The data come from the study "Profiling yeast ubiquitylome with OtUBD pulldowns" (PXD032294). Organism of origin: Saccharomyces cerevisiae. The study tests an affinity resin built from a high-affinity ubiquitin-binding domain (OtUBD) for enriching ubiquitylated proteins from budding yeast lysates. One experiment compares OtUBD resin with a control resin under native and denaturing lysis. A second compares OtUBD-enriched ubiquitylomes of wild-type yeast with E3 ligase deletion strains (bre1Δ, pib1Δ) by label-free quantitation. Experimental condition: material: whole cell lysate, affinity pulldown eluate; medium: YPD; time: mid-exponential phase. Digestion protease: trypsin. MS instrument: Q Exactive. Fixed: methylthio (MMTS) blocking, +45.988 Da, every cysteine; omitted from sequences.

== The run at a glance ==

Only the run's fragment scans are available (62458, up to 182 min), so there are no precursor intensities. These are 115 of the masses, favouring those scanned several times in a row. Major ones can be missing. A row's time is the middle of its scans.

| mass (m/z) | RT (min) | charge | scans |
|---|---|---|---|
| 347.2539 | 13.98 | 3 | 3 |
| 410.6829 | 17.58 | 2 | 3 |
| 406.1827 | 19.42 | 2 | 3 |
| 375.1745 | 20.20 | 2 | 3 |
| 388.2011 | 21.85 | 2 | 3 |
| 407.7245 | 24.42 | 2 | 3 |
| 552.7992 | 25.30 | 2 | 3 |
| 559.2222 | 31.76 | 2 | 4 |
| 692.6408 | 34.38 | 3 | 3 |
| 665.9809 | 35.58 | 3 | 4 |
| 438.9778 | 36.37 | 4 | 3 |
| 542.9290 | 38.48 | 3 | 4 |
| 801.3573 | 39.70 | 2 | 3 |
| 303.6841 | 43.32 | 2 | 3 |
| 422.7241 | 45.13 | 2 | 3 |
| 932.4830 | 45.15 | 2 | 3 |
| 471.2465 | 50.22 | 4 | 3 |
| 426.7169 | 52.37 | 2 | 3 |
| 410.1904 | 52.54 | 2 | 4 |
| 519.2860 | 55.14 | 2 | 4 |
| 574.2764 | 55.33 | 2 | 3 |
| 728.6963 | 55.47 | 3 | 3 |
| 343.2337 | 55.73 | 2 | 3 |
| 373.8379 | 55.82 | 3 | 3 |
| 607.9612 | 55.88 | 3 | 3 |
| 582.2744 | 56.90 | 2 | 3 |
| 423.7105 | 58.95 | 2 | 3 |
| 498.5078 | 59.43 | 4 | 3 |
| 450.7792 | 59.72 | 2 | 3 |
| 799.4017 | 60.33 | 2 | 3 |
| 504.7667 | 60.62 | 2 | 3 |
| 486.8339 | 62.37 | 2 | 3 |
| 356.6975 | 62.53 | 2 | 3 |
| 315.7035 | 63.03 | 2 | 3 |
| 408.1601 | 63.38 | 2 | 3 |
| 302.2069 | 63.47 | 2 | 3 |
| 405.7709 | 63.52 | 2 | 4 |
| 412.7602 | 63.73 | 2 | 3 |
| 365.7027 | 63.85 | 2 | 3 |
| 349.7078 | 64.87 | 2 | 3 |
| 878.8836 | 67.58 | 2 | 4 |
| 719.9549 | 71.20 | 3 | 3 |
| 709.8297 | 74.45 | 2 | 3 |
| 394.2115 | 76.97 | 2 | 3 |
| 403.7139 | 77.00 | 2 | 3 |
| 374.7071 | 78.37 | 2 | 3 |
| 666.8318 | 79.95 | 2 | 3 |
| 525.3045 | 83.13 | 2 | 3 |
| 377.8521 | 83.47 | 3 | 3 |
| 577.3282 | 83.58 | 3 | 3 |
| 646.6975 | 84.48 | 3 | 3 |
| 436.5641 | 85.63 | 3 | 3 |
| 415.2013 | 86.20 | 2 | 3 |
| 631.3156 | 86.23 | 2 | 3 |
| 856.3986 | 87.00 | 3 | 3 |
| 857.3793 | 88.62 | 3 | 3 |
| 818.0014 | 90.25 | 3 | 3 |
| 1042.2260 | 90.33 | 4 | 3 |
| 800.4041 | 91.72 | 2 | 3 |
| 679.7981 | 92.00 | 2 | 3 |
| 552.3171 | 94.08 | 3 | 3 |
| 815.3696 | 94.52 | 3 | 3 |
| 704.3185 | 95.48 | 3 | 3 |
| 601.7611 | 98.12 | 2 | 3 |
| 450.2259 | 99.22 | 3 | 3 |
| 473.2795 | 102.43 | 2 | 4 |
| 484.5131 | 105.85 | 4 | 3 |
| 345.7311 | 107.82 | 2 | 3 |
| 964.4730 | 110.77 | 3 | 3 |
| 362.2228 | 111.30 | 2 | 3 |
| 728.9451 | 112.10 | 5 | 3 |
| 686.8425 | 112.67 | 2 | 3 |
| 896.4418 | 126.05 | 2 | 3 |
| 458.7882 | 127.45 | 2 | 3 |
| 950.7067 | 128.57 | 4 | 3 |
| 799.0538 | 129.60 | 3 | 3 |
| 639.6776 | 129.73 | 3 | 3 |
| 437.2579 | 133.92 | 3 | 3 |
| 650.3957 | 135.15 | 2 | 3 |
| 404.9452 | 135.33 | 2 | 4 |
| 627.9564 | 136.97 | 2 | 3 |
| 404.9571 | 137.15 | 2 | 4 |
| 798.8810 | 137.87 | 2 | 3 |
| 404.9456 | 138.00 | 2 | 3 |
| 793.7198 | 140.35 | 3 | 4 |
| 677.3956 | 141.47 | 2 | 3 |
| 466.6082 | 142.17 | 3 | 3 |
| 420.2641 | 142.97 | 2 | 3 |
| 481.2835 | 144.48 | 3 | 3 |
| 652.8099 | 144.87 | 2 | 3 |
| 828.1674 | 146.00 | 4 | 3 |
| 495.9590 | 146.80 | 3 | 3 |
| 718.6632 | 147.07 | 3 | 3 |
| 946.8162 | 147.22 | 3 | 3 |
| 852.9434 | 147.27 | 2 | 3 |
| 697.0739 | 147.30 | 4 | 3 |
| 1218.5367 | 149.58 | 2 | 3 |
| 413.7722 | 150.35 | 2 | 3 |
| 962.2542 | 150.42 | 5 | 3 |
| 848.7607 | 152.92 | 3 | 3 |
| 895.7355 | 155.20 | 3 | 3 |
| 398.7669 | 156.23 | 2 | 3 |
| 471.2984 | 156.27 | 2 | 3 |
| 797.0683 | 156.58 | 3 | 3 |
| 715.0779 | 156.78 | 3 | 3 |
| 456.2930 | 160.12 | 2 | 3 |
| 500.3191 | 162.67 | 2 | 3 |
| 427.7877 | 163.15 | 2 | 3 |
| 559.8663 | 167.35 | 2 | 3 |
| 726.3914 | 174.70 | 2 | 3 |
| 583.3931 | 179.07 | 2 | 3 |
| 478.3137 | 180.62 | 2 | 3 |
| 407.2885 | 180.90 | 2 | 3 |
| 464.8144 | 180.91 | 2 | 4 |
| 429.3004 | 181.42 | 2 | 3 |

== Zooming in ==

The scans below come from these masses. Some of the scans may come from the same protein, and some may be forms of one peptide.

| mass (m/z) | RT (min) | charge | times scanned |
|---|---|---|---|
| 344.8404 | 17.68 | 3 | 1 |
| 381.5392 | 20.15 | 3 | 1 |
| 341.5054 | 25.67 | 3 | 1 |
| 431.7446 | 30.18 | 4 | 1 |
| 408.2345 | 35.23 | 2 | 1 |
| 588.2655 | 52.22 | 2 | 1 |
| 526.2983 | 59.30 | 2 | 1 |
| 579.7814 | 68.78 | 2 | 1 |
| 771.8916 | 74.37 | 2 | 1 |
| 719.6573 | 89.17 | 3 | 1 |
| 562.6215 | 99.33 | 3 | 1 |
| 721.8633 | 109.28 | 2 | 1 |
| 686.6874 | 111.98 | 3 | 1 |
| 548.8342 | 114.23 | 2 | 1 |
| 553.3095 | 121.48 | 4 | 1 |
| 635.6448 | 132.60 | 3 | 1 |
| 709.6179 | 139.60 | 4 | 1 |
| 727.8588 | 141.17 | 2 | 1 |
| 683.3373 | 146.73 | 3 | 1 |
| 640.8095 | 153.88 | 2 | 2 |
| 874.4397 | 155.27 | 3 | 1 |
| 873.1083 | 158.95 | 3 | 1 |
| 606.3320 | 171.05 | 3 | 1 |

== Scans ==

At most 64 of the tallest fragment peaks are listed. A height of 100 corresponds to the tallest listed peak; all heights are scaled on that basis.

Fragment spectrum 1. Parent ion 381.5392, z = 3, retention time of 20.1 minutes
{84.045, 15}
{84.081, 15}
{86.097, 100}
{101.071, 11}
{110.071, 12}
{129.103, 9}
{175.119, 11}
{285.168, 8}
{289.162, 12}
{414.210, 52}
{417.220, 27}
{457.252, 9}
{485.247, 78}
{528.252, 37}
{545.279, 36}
Top hit: RQEAIQQNR 99%
Identified fragments:
175.119,y1
289.162,y2
417.220,y3
545.279,y4
285.168,b2
414.210,b3
485.247,b4
528.252,y4-NH3
457.252,a4
84.045,Imm-E-H2O
86.097,Imm-L/I
101.071,Imm-Q

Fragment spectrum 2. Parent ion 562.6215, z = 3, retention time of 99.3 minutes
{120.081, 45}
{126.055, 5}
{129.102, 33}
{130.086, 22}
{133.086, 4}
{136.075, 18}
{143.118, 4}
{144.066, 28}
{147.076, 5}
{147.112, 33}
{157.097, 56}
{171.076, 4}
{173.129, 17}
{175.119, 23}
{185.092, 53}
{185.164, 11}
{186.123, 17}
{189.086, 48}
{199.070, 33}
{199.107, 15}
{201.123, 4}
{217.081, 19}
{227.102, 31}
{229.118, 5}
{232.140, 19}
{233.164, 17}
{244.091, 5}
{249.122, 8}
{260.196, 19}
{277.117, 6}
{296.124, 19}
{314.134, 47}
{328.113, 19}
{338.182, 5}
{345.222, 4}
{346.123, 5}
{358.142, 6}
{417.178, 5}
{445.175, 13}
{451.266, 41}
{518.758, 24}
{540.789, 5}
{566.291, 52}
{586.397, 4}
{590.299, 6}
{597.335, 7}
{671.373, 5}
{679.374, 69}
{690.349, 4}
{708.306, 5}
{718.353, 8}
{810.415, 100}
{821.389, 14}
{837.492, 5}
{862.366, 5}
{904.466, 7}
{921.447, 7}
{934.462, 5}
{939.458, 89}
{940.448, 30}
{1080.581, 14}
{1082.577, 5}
Top hit: DTEFIDQNHNVLLK 99%
Identified fragments:
147.112,y1
260.196,y2
586.397,y5
837.492,y7
1080.581,y9
540.789,y9(2+)
597.335,y10(2+)
217.081,b2
346.123,b3
129.102,y1-H2O
130.086,y1-NH3
199.070,b2-H2O
328.113,b3-H2O
189.086,a2
120.081,Imm-F

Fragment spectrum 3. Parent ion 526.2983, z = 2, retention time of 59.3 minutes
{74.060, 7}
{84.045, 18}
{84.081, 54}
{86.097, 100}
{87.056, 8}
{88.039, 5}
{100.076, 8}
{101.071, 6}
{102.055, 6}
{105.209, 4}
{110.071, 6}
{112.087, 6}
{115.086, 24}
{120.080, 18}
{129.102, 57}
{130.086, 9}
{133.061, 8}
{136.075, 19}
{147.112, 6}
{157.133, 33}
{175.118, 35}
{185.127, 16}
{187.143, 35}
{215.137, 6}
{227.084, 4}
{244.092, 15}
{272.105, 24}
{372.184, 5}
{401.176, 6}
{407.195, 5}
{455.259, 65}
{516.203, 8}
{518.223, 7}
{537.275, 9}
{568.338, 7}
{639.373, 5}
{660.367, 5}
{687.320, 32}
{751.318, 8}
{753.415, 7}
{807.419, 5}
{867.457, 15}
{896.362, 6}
Top hit: ALNNAIPGGPK 99%
Identified fragments:
147.112,y1
455.259,y5
568.338,y6
639.373,y7
753.415,y8
867.457,y9
185.127,b2
129.102,y1-H2O
130.086,y1-NH3
157.133,a2
84.081,Imm-K-NH3
86.097,Imm-L/I
87.056,Imm-N

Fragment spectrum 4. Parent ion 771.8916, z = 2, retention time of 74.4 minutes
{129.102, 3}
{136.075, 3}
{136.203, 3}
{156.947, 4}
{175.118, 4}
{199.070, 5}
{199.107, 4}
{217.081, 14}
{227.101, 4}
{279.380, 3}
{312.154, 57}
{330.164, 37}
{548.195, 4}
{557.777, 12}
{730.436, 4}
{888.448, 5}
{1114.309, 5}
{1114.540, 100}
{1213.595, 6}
Top hit: DTIVPEEQTNQLR 90%
Identified fragments:
175.118,y1
888.448,y7
1114.540,y9
557.777,y9(2+)
217.081,b2
330.164,b3
199.070,b2-H2O
312.154,b3-H2O
199.107,int. PE-CO
227.101,int. PE

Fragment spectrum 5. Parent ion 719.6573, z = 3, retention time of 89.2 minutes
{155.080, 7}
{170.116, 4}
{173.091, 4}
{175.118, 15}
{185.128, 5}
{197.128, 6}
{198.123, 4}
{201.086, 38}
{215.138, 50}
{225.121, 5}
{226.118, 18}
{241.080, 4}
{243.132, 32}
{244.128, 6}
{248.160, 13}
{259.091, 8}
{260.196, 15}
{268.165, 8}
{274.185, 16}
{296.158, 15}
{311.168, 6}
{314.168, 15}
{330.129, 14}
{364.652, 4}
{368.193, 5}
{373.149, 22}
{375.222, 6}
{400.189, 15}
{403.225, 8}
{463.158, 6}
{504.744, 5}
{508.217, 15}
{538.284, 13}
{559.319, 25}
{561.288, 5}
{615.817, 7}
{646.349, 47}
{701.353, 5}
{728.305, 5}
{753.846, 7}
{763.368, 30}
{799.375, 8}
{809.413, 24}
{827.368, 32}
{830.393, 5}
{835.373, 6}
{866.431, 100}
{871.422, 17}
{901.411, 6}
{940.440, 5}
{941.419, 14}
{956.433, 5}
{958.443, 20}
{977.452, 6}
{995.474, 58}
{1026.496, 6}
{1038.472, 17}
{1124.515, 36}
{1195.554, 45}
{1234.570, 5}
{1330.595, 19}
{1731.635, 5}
Top hit: no confident match

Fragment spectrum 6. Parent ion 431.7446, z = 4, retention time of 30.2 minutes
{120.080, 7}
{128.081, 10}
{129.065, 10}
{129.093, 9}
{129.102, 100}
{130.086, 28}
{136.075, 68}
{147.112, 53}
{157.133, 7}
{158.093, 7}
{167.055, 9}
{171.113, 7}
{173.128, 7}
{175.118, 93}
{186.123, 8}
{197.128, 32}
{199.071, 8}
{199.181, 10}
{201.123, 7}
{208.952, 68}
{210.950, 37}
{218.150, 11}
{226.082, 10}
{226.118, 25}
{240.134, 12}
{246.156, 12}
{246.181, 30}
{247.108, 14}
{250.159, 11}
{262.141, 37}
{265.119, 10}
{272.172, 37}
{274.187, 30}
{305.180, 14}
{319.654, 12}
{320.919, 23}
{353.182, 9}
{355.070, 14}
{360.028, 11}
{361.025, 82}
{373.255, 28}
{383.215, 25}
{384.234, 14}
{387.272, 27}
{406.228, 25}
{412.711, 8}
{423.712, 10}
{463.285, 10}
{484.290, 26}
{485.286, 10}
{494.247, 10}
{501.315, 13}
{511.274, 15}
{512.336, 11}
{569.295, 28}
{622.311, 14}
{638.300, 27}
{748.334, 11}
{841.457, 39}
Top hit: RLNKNEKPQDQVVR 99%
Identified fragments:
175.118,y1
274.187,y2
373.255,y3
501.315,y4
841.457,y7
485.286,y8(2+)
384.234,b3
512.336,b4
158.093,y1-NH3
484.290,y4-NH3
412.711,y7-NH3(2+)
305.180,b5-NH3(2+)

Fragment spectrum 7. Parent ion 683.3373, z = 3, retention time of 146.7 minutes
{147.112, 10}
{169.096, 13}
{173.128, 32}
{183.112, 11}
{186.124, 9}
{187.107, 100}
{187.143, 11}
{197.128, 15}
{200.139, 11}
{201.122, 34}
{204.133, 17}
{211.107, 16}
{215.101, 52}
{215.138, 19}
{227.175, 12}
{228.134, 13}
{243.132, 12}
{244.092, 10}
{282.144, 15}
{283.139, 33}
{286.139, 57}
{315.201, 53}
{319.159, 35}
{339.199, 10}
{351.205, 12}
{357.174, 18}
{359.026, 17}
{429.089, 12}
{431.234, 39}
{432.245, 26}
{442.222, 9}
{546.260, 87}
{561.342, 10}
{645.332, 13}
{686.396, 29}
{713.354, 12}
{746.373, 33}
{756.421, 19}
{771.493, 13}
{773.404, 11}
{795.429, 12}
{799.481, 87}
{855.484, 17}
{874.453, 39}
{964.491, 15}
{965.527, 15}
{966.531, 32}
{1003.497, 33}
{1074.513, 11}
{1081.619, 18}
Top hit: DVAALNEFNAETNNILDGK 99%
Identified fragments:
147.112,y1
204.133,y2
319.159,y3
432.245,y4
773.404,y7
874.453,y8
1003.497,y9
215.101,b2
286.139,b3
357.174,b4
713.354,b7
186.124,y2-H2O
187.107,a2

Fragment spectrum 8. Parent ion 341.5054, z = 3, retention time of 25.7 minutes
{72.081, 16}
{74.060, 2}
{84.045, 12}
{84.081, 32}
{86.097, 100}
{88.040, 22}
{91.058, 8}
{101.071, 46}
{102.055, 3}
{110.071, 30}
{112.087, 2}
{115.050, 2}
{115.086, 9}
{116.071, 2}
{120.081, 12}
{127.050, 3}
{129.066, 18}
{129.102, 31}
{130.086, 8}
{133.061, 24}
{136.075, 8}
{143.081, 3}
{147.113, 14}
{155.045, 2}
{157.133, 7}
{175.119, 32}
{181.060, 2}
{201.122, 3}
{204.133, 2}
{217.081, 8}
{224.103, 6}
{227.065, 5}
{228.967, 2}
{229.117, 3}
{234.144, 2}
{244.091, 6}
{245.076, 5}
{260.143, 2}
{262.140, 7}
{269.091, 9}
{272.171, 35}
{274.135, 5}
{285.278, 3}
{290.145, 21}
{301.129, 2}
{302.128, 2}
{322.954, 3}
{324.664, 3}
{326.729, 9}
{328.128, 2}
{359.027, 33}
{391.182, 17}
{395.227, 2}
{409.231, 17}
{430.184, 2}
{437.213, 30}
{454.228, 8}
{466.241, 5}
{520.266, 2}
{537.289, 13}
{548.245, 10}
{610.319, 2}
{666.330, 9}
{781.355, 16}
Top hit: GAIDEQHPR 99%
Identified fragments:
175.119,y1
272.171,y2
409.231,y3
537.289,y4
666.330,y5
781.355,y6
391.182,y6(2+)
129.066,b2
520.266,y4-NH3
324.664,y5-H2O(2+)
101.071,a2
201.122,int. ID-CO
217.081,int. DE-CO
227.065,int. DE-H2O
229.117,int. ID
245.076,int. DE
84.045,Imm-E-H2O
86.097,Imm-L/I
88.040,Imm-D
102.055,Imm-E
110.071,Imm-H
112.087,Imm-R-NH3

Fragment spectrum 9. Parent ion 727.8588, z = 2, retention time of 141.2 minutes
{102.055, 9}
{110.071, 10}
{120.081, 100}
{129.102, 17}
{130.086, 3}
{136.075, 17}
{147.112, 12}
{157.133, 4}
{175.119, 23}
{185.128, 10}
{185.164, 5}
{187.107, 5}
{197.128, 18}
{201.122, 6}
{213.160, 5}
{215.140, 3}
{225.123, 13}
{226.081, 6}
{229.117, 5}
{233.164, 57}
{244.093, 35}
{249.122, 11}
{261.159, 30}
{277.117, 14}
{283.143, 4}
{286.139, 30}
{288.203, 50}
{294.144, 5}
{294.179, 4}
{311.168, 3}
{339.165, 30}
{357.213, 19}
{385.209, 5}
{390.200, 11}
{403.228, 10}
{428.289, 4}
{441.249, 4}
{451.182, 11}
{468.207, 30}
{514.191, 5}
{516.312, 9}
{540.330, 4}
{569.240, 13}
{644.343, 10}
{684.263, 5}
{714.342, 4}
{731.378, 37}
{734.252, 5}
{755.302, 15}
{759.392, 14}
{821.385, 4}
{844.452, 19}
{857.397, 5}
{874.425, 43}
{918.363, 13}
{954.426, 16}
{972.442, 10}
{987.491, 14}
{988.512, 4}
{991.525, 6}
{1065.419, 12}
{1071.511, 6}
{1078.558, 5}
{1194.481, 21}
Top hit: [Gln->pyro-Glu]-QLNEIDNELDIR 99%
Identified fragments:
175.119,y1
288.203,y2
403.228,y3
516.312,y4
759.392,y6
874.425,y7
225.123,b2
339.165,b3
468.207,b4
857.397,y7-NH3
451.182,b4-NH3
197.128,a2
311.168,a3
102.055,Imm-E

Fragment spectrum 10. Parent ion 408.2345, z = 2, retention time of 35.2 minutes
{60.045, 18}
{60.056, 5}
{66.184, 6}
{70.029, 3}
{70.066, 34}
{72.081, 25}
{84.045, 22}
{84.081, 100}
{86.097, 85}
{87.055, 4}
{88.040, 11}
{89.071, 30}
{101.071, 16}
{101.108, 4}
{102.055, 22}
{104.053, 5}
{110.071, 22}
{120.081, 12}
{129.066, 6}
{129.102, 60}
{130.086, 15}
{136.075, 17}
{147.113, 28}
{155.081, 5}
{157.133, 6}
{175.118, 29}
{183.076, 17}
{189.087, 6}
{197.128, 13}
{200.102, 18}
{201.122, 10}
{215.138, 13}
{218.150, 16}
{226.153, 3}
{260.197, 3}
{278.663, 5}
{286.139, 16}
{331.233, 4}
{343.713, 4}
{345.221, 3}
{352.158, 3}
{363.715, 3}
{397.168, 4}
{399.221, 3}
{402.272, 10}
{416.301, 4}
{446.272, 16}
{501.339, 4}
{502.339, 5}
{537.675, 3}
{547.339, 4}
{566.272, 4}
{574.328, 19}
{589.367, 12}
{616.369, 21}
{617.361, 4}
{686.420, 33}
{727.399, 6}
Top hit: AQDVALAK 99%
Identified fragments:
147.113,y1
218.150,y2
331.233,y3
402.272,y4
501.339,y5
616.369,y6
200.102,b2
129.102,y1-H2O
130.086,y1-NH3
201.122,y2-NH3
727.399,y7-NH3
183.076,b2-NH3
397.168,b4-NH3
286.139,int. DVA
399.221,int. DVAL
72.081,Imm-V
84.045,Imm-Q-NH3
84.081,Imm-K-NH3
86.097,Imm-L/I
88.040,Imm-D
101.071,Imm-Q
101.108,Imm-K

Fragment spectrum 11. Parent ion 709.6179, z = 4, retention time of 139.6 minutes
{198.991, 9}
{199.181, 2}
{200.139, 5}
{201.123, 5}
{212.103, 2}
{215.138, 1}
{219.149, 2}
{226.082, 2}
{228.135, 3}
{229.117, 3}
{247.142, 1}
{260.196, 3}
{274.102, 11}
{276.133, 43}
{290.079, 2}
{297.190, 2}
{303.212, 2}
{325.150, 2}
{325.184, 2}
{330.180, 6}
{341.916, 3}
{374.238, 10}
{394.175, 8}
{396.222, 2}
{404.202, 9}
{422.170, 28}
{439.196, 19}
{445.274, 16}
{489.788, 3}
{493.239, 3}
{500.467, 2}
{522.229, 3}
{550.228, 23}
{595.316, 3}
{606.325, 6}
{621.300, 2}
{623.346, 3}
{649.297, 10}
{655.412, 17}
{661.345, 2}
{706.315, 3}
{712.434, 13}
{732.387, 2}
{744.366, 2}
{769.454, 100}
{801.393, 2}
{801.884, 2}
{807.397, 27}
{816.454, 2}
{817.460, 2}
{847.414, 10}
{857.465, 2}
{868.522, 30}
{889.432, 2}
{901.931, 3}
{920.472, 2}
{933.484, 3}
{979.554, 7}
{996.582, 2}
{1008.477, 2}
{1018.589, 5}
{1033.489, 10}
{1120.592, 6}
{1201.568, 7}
Top hit: KIEELYHLMSDQNLSLLPDYEKR as its M+1 isotope 80% or KIEELYHLMSDQN[Deamidated]LSLLPDYEKR 5%
The 1 Da shift has two readings: isotope or deamidation.
Identified fragments, assuming the first:
303.212,y2
595.316,y4
807.397,y6
404.202,y6(2+)
920.472,y7
1120.592,y9
744.366,b12(2+)

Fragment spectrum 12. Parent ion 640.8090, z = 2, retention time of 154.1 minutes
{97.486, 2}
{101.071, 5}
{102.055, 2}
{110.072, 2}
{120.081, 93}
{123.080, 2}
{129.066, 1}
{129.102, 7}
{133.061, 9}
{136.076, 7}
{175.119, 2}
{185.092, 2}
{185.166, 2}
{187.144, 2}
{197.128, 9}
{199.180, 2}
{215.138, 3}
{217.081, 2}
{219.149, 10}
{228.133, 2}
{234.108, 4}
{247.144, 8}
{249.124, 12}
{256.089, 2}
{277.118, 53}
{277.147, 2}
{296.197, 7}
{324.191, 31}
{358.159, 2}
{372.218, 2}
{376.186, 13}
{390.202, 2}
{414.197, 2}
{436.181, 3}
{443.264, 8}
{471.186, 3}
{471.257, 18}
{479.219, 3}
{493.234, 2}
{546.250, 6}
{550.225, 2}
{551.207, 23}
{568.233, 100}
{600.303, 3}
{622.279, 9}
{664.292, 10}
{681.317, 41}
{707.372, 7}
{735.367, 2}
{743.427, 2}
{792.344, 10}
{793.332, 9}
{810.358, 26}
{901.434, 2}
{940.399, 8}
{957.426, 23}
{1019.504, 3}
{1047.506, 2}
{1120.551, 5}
Top hit: no confident match

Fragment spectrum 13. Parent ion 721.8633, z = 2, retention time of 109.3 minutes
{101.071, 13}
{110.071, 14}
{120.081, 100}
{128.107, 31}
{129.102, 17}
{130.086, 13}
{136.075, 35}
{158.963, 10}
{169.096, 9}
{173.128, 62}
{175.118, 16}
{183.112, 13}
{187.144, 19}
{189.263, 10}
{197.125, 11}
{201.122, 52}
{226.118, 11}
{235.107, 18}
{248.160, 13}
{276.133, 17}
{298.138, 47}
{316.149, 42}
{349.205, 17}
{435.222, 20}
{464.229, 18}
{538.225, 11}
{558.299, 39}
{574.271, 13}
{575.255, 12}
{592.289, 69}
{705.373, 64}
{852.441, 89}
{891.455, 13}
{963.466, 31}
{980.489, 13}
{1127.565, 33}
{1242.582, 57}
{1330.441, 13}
Top hit: VTDFQFIQDTTK 99%
Identified fragments:
248.160,y2
349.205,y3
464.229,y4
592.289,y5
705.373,y6
852.441,y7
980.489,y8
1127.565,y9
1242.582,y10
201.122,b2
316.149,b3
129.102,y1-H2O
130.086,y1-NH3
574.271,y5-H2O
575.255,y5-NH3
963.466,y8-NH3
183.112,b2-H2O
298.138,b3-H2O
173.128,a2
276.133,int. FQ
538.225,int. DFQF
101.071,Imm-Q
120.081,Imm-F

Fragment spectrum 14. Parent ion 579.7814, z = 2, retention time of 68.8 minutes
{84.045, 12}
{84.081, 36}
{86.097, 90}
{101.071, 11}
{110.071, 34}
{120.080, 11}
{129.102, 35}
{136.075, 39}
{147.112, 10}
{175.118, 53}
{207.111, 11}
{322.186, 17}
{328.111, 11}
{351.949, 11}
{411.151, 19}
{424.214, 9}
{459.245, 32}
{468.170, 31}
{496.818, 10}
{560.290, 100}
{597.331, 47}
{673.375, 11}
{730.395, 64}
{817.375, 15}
Top hit: [Gln->pyro-Glu]-QTDTGITHFR 99%
Identified fragments:
175.118,y1
322.186,y2
459.245,y3
560.290,y4
673.375,y5
730.395,y6
328.111,b3
411.151,b4-H2O
468.170,b5-H2O
84.045,a1
86.097,Imm-L/I
101.071,Imm-Q
110.071,Imm-H
120.080,Imm-F

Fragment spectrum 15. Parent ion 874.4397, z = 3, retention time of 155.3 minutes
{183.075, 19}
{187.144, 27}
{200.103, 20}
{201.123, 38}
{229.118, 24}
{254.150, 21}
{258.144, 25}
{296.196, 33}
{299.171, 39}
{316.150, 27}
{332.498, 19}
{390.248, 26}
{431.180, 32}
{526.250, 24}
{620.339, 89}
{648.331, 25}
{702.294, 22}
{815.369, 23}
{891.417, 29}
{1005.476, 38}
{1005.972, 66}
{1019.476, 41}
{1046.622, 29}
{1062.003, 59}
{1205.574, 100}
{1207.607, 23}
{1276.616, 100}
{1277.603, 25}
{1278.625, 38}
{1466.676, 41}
Top hit: LGQSLLSLDDIW[Trp->Kynurenin]ASVQQDEESRK 40%
Identified fragments:
390.248,y3
648.331,y5
891.417,y7
1019.476,y8
1205.574,y10
1276.616,y11
1466.676,y12
1005.476,y17(2+)
299.171,b3
201.123,int. SL
229.118,int. LD
258.144,int. ASV
316.150,int. SLD
431.180,int. SLDD
1005.972,y17(2+) isotope

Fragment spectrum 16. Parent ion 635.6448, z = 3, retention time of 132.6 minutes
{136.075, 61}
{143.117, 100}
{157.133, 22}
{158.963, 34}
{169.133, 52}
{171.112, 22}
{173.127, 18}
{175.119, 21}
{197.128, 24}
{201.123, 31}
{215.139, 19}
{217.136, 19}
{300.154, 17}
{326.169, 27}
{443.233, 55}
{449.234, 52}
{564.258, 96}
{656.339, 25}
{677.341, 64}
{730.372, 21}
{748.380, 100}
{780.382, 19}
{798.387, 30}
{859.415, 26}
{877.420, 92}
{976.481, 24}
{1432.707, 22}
Top hit: AVSNTPVEMVEALDSSQK 99%
Identified fragments:
449.234,y4
564.258,y5
677.341,y6
748.380,y7
877.420,y8
976.481,y9
171.112,b2
798.387,b8
730.372,y7-H2O
859.415,y8-H2O
780.382,b8-H2O
143.117,a2
169.133,int. PV-CO
197.128,int. PV
300.154,int. VEA
326.169,int. PVE

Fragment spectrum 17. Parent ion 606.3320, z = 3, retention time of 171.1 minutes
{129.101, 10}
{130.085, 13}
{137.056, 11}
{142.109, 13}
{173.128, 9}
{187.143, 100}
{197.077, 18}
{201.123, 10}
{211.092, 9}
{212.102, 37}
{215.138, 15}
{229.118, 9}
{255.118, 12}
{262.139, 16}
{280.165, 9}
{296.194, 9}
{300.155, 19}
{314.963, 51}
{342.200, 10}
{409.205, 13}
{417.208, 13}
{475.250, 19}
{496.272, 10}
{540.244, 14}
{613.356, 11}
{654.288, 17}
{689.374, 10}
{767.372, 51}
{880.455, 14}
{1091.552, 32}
Top hit: VTLVEALPNILNMFDK 99%
Identified fragments:
262.139,y2
409.205,y3
540.244,y4
654.288,y5
767.372,y6
880.455,y7
1091.552,y9
201.123,b2
613.356,b6
129.101,y1-H2O
130.085,y1-NH3
296.194,b3-H2O
173.128,a2
300.155,int. VEA
342.200,int. LVE

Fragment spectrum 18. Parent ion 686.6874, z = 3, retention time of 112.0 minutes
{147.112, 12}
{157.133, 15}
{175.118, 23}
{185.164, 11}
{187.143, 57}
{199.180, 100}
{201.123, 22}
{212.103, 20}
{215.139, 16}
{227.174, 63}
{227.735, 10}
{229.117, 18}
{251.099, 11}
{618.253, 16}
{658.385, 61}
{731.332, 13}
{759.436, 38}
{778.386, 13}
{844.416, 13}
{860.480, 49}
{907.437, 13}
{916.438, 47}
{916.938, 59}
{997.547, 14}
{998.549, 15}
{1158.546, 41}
Top hit: ILFETDNLDHTTPATITR 90%
Identified fragments:
175.118,y1
658.385,y6
759.436,y7
860.480,y8
997.547,y9
778.386,y14(2+)
916.438,y16(2+)
227.174,b2
907.437,y16-H2O(2+)
199.180,a2
187.143,int. TI-CO
201.123,int. LD-CO
215.139,int. TI
229.117,int. LD
916.938,y16(2+) isotope
998.549,y9 isotope

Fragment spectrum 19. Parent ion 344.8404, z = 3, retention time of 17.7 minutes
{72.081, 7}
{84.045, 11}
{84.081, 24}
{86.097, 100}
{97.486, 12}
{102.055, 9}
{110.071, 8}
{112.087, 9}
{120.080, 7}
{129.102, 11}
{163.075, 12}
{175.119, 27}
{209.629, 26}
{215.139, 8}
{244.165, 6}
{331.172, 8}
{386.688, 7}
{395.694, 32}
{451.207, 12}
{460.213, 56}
Top hit: LEEQDSRR 99%
Identified fragments:
175.119,y1
209.629,y3(2+)
331.172,y5(2+)
395.694,y6(2+)
460.213,y7(2+)
386.688,y6-H2O(2+)
451.207,y7-H2O(2+)
215.139,a2
84.045,Imm-E-H2O
86.097,Imm-L/I
102.055,Imm-E
112.087,Imm-R-NH3

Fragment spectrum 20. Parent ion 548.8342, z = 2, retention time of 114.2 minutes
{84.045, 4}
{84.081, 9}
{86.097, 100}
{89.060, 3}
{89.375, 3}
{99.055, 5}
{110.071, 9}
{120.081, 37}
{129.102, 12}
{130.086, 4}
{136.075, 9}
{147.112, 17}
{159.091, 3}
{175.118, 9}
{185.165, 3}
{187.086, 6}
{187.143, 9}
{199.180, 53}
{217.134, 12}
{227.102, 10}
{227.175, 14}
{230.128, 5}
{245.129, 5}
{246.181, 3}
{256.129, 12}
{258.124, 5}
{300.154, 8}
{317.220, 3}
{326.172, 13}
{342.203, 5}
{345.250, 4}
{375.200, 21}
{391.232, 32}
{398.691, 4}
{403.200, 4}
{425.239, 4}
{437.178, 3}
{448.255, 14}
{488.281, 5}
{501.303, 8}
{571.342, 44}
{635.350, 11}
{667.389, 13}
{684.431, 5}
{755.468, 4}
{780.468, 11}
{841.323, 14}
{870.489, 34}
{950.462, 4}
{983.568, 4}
Top hit: LLDAIPEVVK 99%
Identified fragments:
147.112,y1
246.181,y2
345.250,y3
571.342,y5
684.431,y6
755.468,y7
870.489,y8
983.568,y9
227.175,b2
342.203,b3
129.102,y1-H2O
130.086,y1-NH3
199.180,a2
227.102,int. PE
300.154,int. LDA
326.172,int. PEV
425.239,int. PEVV
84.045,Imm-E-H2O
84.081,Imm-K-NH3
86.097,Imm-L/I

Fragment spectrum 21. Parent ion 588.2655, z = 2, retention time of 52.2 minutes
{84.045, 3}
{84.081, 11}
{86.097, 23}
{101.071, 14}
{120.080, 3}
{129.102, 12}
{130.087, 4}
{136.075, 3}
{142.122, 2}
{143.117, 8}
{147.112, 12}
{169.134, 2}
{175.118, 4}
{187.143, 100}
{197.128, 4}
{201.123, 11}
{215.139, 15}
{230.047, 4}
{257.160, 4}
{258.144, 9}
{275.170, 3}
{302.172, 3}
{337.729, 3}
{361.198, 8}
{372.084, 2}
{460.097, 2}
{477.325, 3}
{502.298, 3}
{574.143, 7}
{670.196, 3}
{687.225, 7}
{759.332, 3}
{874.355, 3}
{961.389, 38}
Top hit: TLSM[Oxidation]AGSYSDK 90%
Identified fragments:
147.112,y1
874.355,y8
961.389,y9
215.139,b2
302.172,b3
129.102,y1-H2O
130.087,y1-NH3
197.128,b2-H2O
187.143,a2
201.123,int. LS
84.081,Imm-K-NH3
86.097,Imm-L/I
136.075,Imm-Y

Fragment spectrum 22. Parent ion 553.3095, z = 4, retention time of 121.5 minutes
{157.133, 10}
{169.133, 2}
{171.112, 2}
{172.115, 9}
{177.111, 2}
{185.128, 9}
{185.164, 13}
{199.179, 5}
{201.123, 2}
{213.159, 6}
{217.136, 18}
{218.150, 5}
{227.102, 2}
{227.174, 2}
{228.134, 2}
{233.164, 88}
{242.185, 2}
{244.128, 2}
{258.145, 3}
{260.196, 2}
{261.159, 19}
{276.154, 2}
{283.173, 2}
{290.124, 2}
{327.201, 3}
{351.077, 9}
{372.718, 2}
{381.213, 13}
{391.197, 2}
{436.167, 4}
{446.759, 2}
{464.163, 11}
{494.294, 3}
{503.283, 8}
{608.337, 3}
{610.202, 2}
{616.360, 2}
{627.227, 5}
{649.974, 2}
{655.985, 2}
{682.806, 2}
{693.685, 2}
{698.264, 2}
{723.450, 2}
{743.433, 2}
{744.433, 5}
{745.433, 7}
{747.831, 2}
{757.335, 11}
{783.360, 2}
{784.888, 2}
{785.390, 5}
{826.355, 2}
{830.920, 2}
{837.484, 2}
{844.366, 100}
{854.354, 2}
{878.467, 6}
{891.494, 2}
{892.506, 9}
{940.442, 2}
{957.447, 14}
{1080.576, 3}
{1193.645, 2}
Against scan 2, this peptide measures about 524.37 Da heavier. Recurring here: that scan's y2, y7 and y9.
Top hit: LAVLKDTEFIDQNHNVLLK 90%
Identified fragments:
260.196,y2
723.450,y6
837.484,y7
1080.576,y9
185.128,b2
242.185,y2-H2O
157.133,a2
Likely also present: FLSCNLYAK [z=2] - y2 218.150, b2 261.159, y3 381.213, y4 494.294, y5 608.337, y6 757.335, y7 844.366, y8 957.447

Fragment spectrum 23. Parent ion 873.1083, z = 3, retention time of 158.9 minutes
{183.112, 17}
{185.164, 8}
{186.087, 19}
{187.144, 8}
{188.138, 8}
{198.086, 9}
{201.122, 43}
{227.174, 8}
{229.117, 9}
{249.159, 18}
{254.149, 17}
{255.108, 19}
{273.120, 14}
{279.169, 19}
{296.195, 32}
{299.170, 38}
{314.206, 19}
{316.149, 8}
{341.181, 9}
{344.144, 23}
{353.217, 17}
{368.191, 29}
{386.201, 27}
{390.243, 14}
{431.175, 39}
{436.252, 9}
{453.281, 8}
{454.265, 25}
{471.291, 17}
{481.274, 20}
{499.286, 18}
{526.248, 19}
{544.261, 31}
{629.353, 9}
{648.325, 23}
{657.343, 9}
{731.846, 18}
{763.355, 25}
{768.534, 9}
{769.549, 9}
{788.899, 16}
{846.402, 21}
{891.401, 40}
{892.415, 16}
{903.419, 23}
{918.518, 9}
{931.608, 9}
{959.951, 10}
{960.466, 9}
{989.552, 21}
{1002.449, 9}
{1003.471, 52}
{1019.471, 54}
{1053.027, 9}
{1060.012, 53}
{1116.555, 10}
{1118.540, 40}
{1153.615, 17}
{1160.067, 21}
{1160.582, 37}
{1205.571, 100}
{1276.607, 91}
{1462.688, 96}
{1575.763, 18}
Top hit: LGQSLLSLDDIWASVQQDEESRK 99%
Identified fragments:
390.243,y3
648.325,y5
763.355,y6
1019.471,y8
1118.540,y9
1205.571,y10
1276.607,y11
1462.688,y12
731.846,y12(2+)
1575.763,y13
903.419,y15(2+)
959.951,y16(2+)
1003.471,y17(2+)
1060.012,y18(2+)
1116.555,y19(2+)
1160.067,y20(2+)
299.170,b3
386.201,b4
499.286,b5
1002.449,y8-NH3
368.191,b4-H2O
481.274,b5-H2O
471.291,a5
183.112,int. SL-H2O
186.087,int. GQ
201.122,int. SL
227.174,int. LL
229.117,int. LD
255.108,int. GQS-H2O
273.120,int. GQS
296.195,int. SLL-H2O
314.206,int. SLL
316.149,int. SLD
344.144,int. LDD
431.175,int. SLDD

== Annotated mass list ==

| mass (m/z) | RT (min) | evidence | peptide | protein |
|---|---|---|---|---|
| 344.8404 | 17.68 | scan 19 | LEEQDSRR | NDE1 |
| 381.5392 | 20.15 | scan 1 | RQEAIQQNR | PRP8 |
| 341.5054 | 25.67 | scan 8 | GAIDEQHPR | PDC5 |
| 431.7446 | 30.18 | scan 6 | RLNKNEKPQDQVVR | TMA108 |
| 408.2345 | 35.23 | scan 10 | AQDVALAK | PRP8 |
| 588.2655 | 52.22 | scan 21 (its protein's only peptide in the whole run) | TLSM[Oxidation]AGSYSDK | ZDS1 (rests on one peptide) |
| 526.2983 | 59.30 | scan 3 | ALNNAIPGGPK | PRP8 |
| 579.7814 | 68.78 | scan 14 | [Gln->pyro-Glu]-QTDTGITHFR | PRP8 |
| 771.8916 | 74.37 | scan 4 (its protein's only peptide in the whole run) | DTIVPEEQTNQLR | MCH5 (rests on one peptide) |
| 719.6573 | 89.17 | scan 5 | unknown | - |
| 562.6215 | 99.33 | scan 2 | DTEFIDQNHNVLLK | SKI2 |
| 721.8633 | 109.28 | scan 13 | VTDFQFIQDTTK | SBE22 |
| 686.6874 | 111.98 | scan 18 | ILFETDNLDHTTPATITR | DYN1 |
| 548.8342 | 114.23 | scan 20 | LLDAIPEVVK | PDC5 |
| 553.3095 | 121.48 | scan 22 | LAVLKDTEFIDQNHNVLLK | SKI2 |
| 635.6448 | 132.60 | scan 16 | AVSNTPVEMVEALDSSQK | TMA108 |
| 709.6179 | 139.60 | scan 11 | KIEELYHLMSDQNLSLLPDYEKR as its M+1 isotope (uncertain) | SKI2 |
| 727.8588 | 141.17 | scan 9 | [Gln->pyro-Glu]-QLNEIDNELDIR | SKI2 |
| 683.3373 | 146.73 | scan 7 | DVAALNEFNAETNNILDGK | SKI2 |
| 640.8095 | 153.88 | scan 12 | unknown | - |
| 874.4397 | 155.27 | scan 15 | LGQSLLSLDDIW[Trp->Kynurenin]ASVQQDEESRK (only a guess) | TMA108, if the peptide is right |
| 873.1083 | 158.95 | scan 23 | LGQSLLSLDDIWASVQQDEESRK | TMA108 |
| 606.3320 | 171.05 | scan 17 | VTLVEALPNILNMFDK | NDE1 |

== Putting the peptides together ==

- Scans 1, 3, 10 and 14: 4 peptides of Pre-mRNA-splicing factor 8 (PRP8, P33334). These scans cover residues 341-351, 496-503, 1417-1426 and 1465-1473 of its 2413 residues.
- Scans 2, 7, 9, 11 and 22: 5 peptides of Antiviral helicase SKI2 (SKI2, P35207). These scans cover residues 225-236, 999-1017 and 1073-1114 of its 1287 residues.
- Scans 6, 16 and 23: 3 peptides of Protein TMA108 (TMA108, P40462). These scans cover residues 187-204, 838-851 and 914-936 of its 946 residues. Scan 15 may belong here too.
- Scans 8 and 20: 2 peptides of Pyruvate decarboxylase isozyme 2 (PDC5, P16467). These scans cover residues 250-258 and 333-342 of its 563 residues.
- Scans 17 and 19: 2 peptides of External NADH-ubiquinone oxidoreductase 1, mitochondrial (NDE1, P40215). These scans cover residues 314-329 and 396-403 of its 560 residues.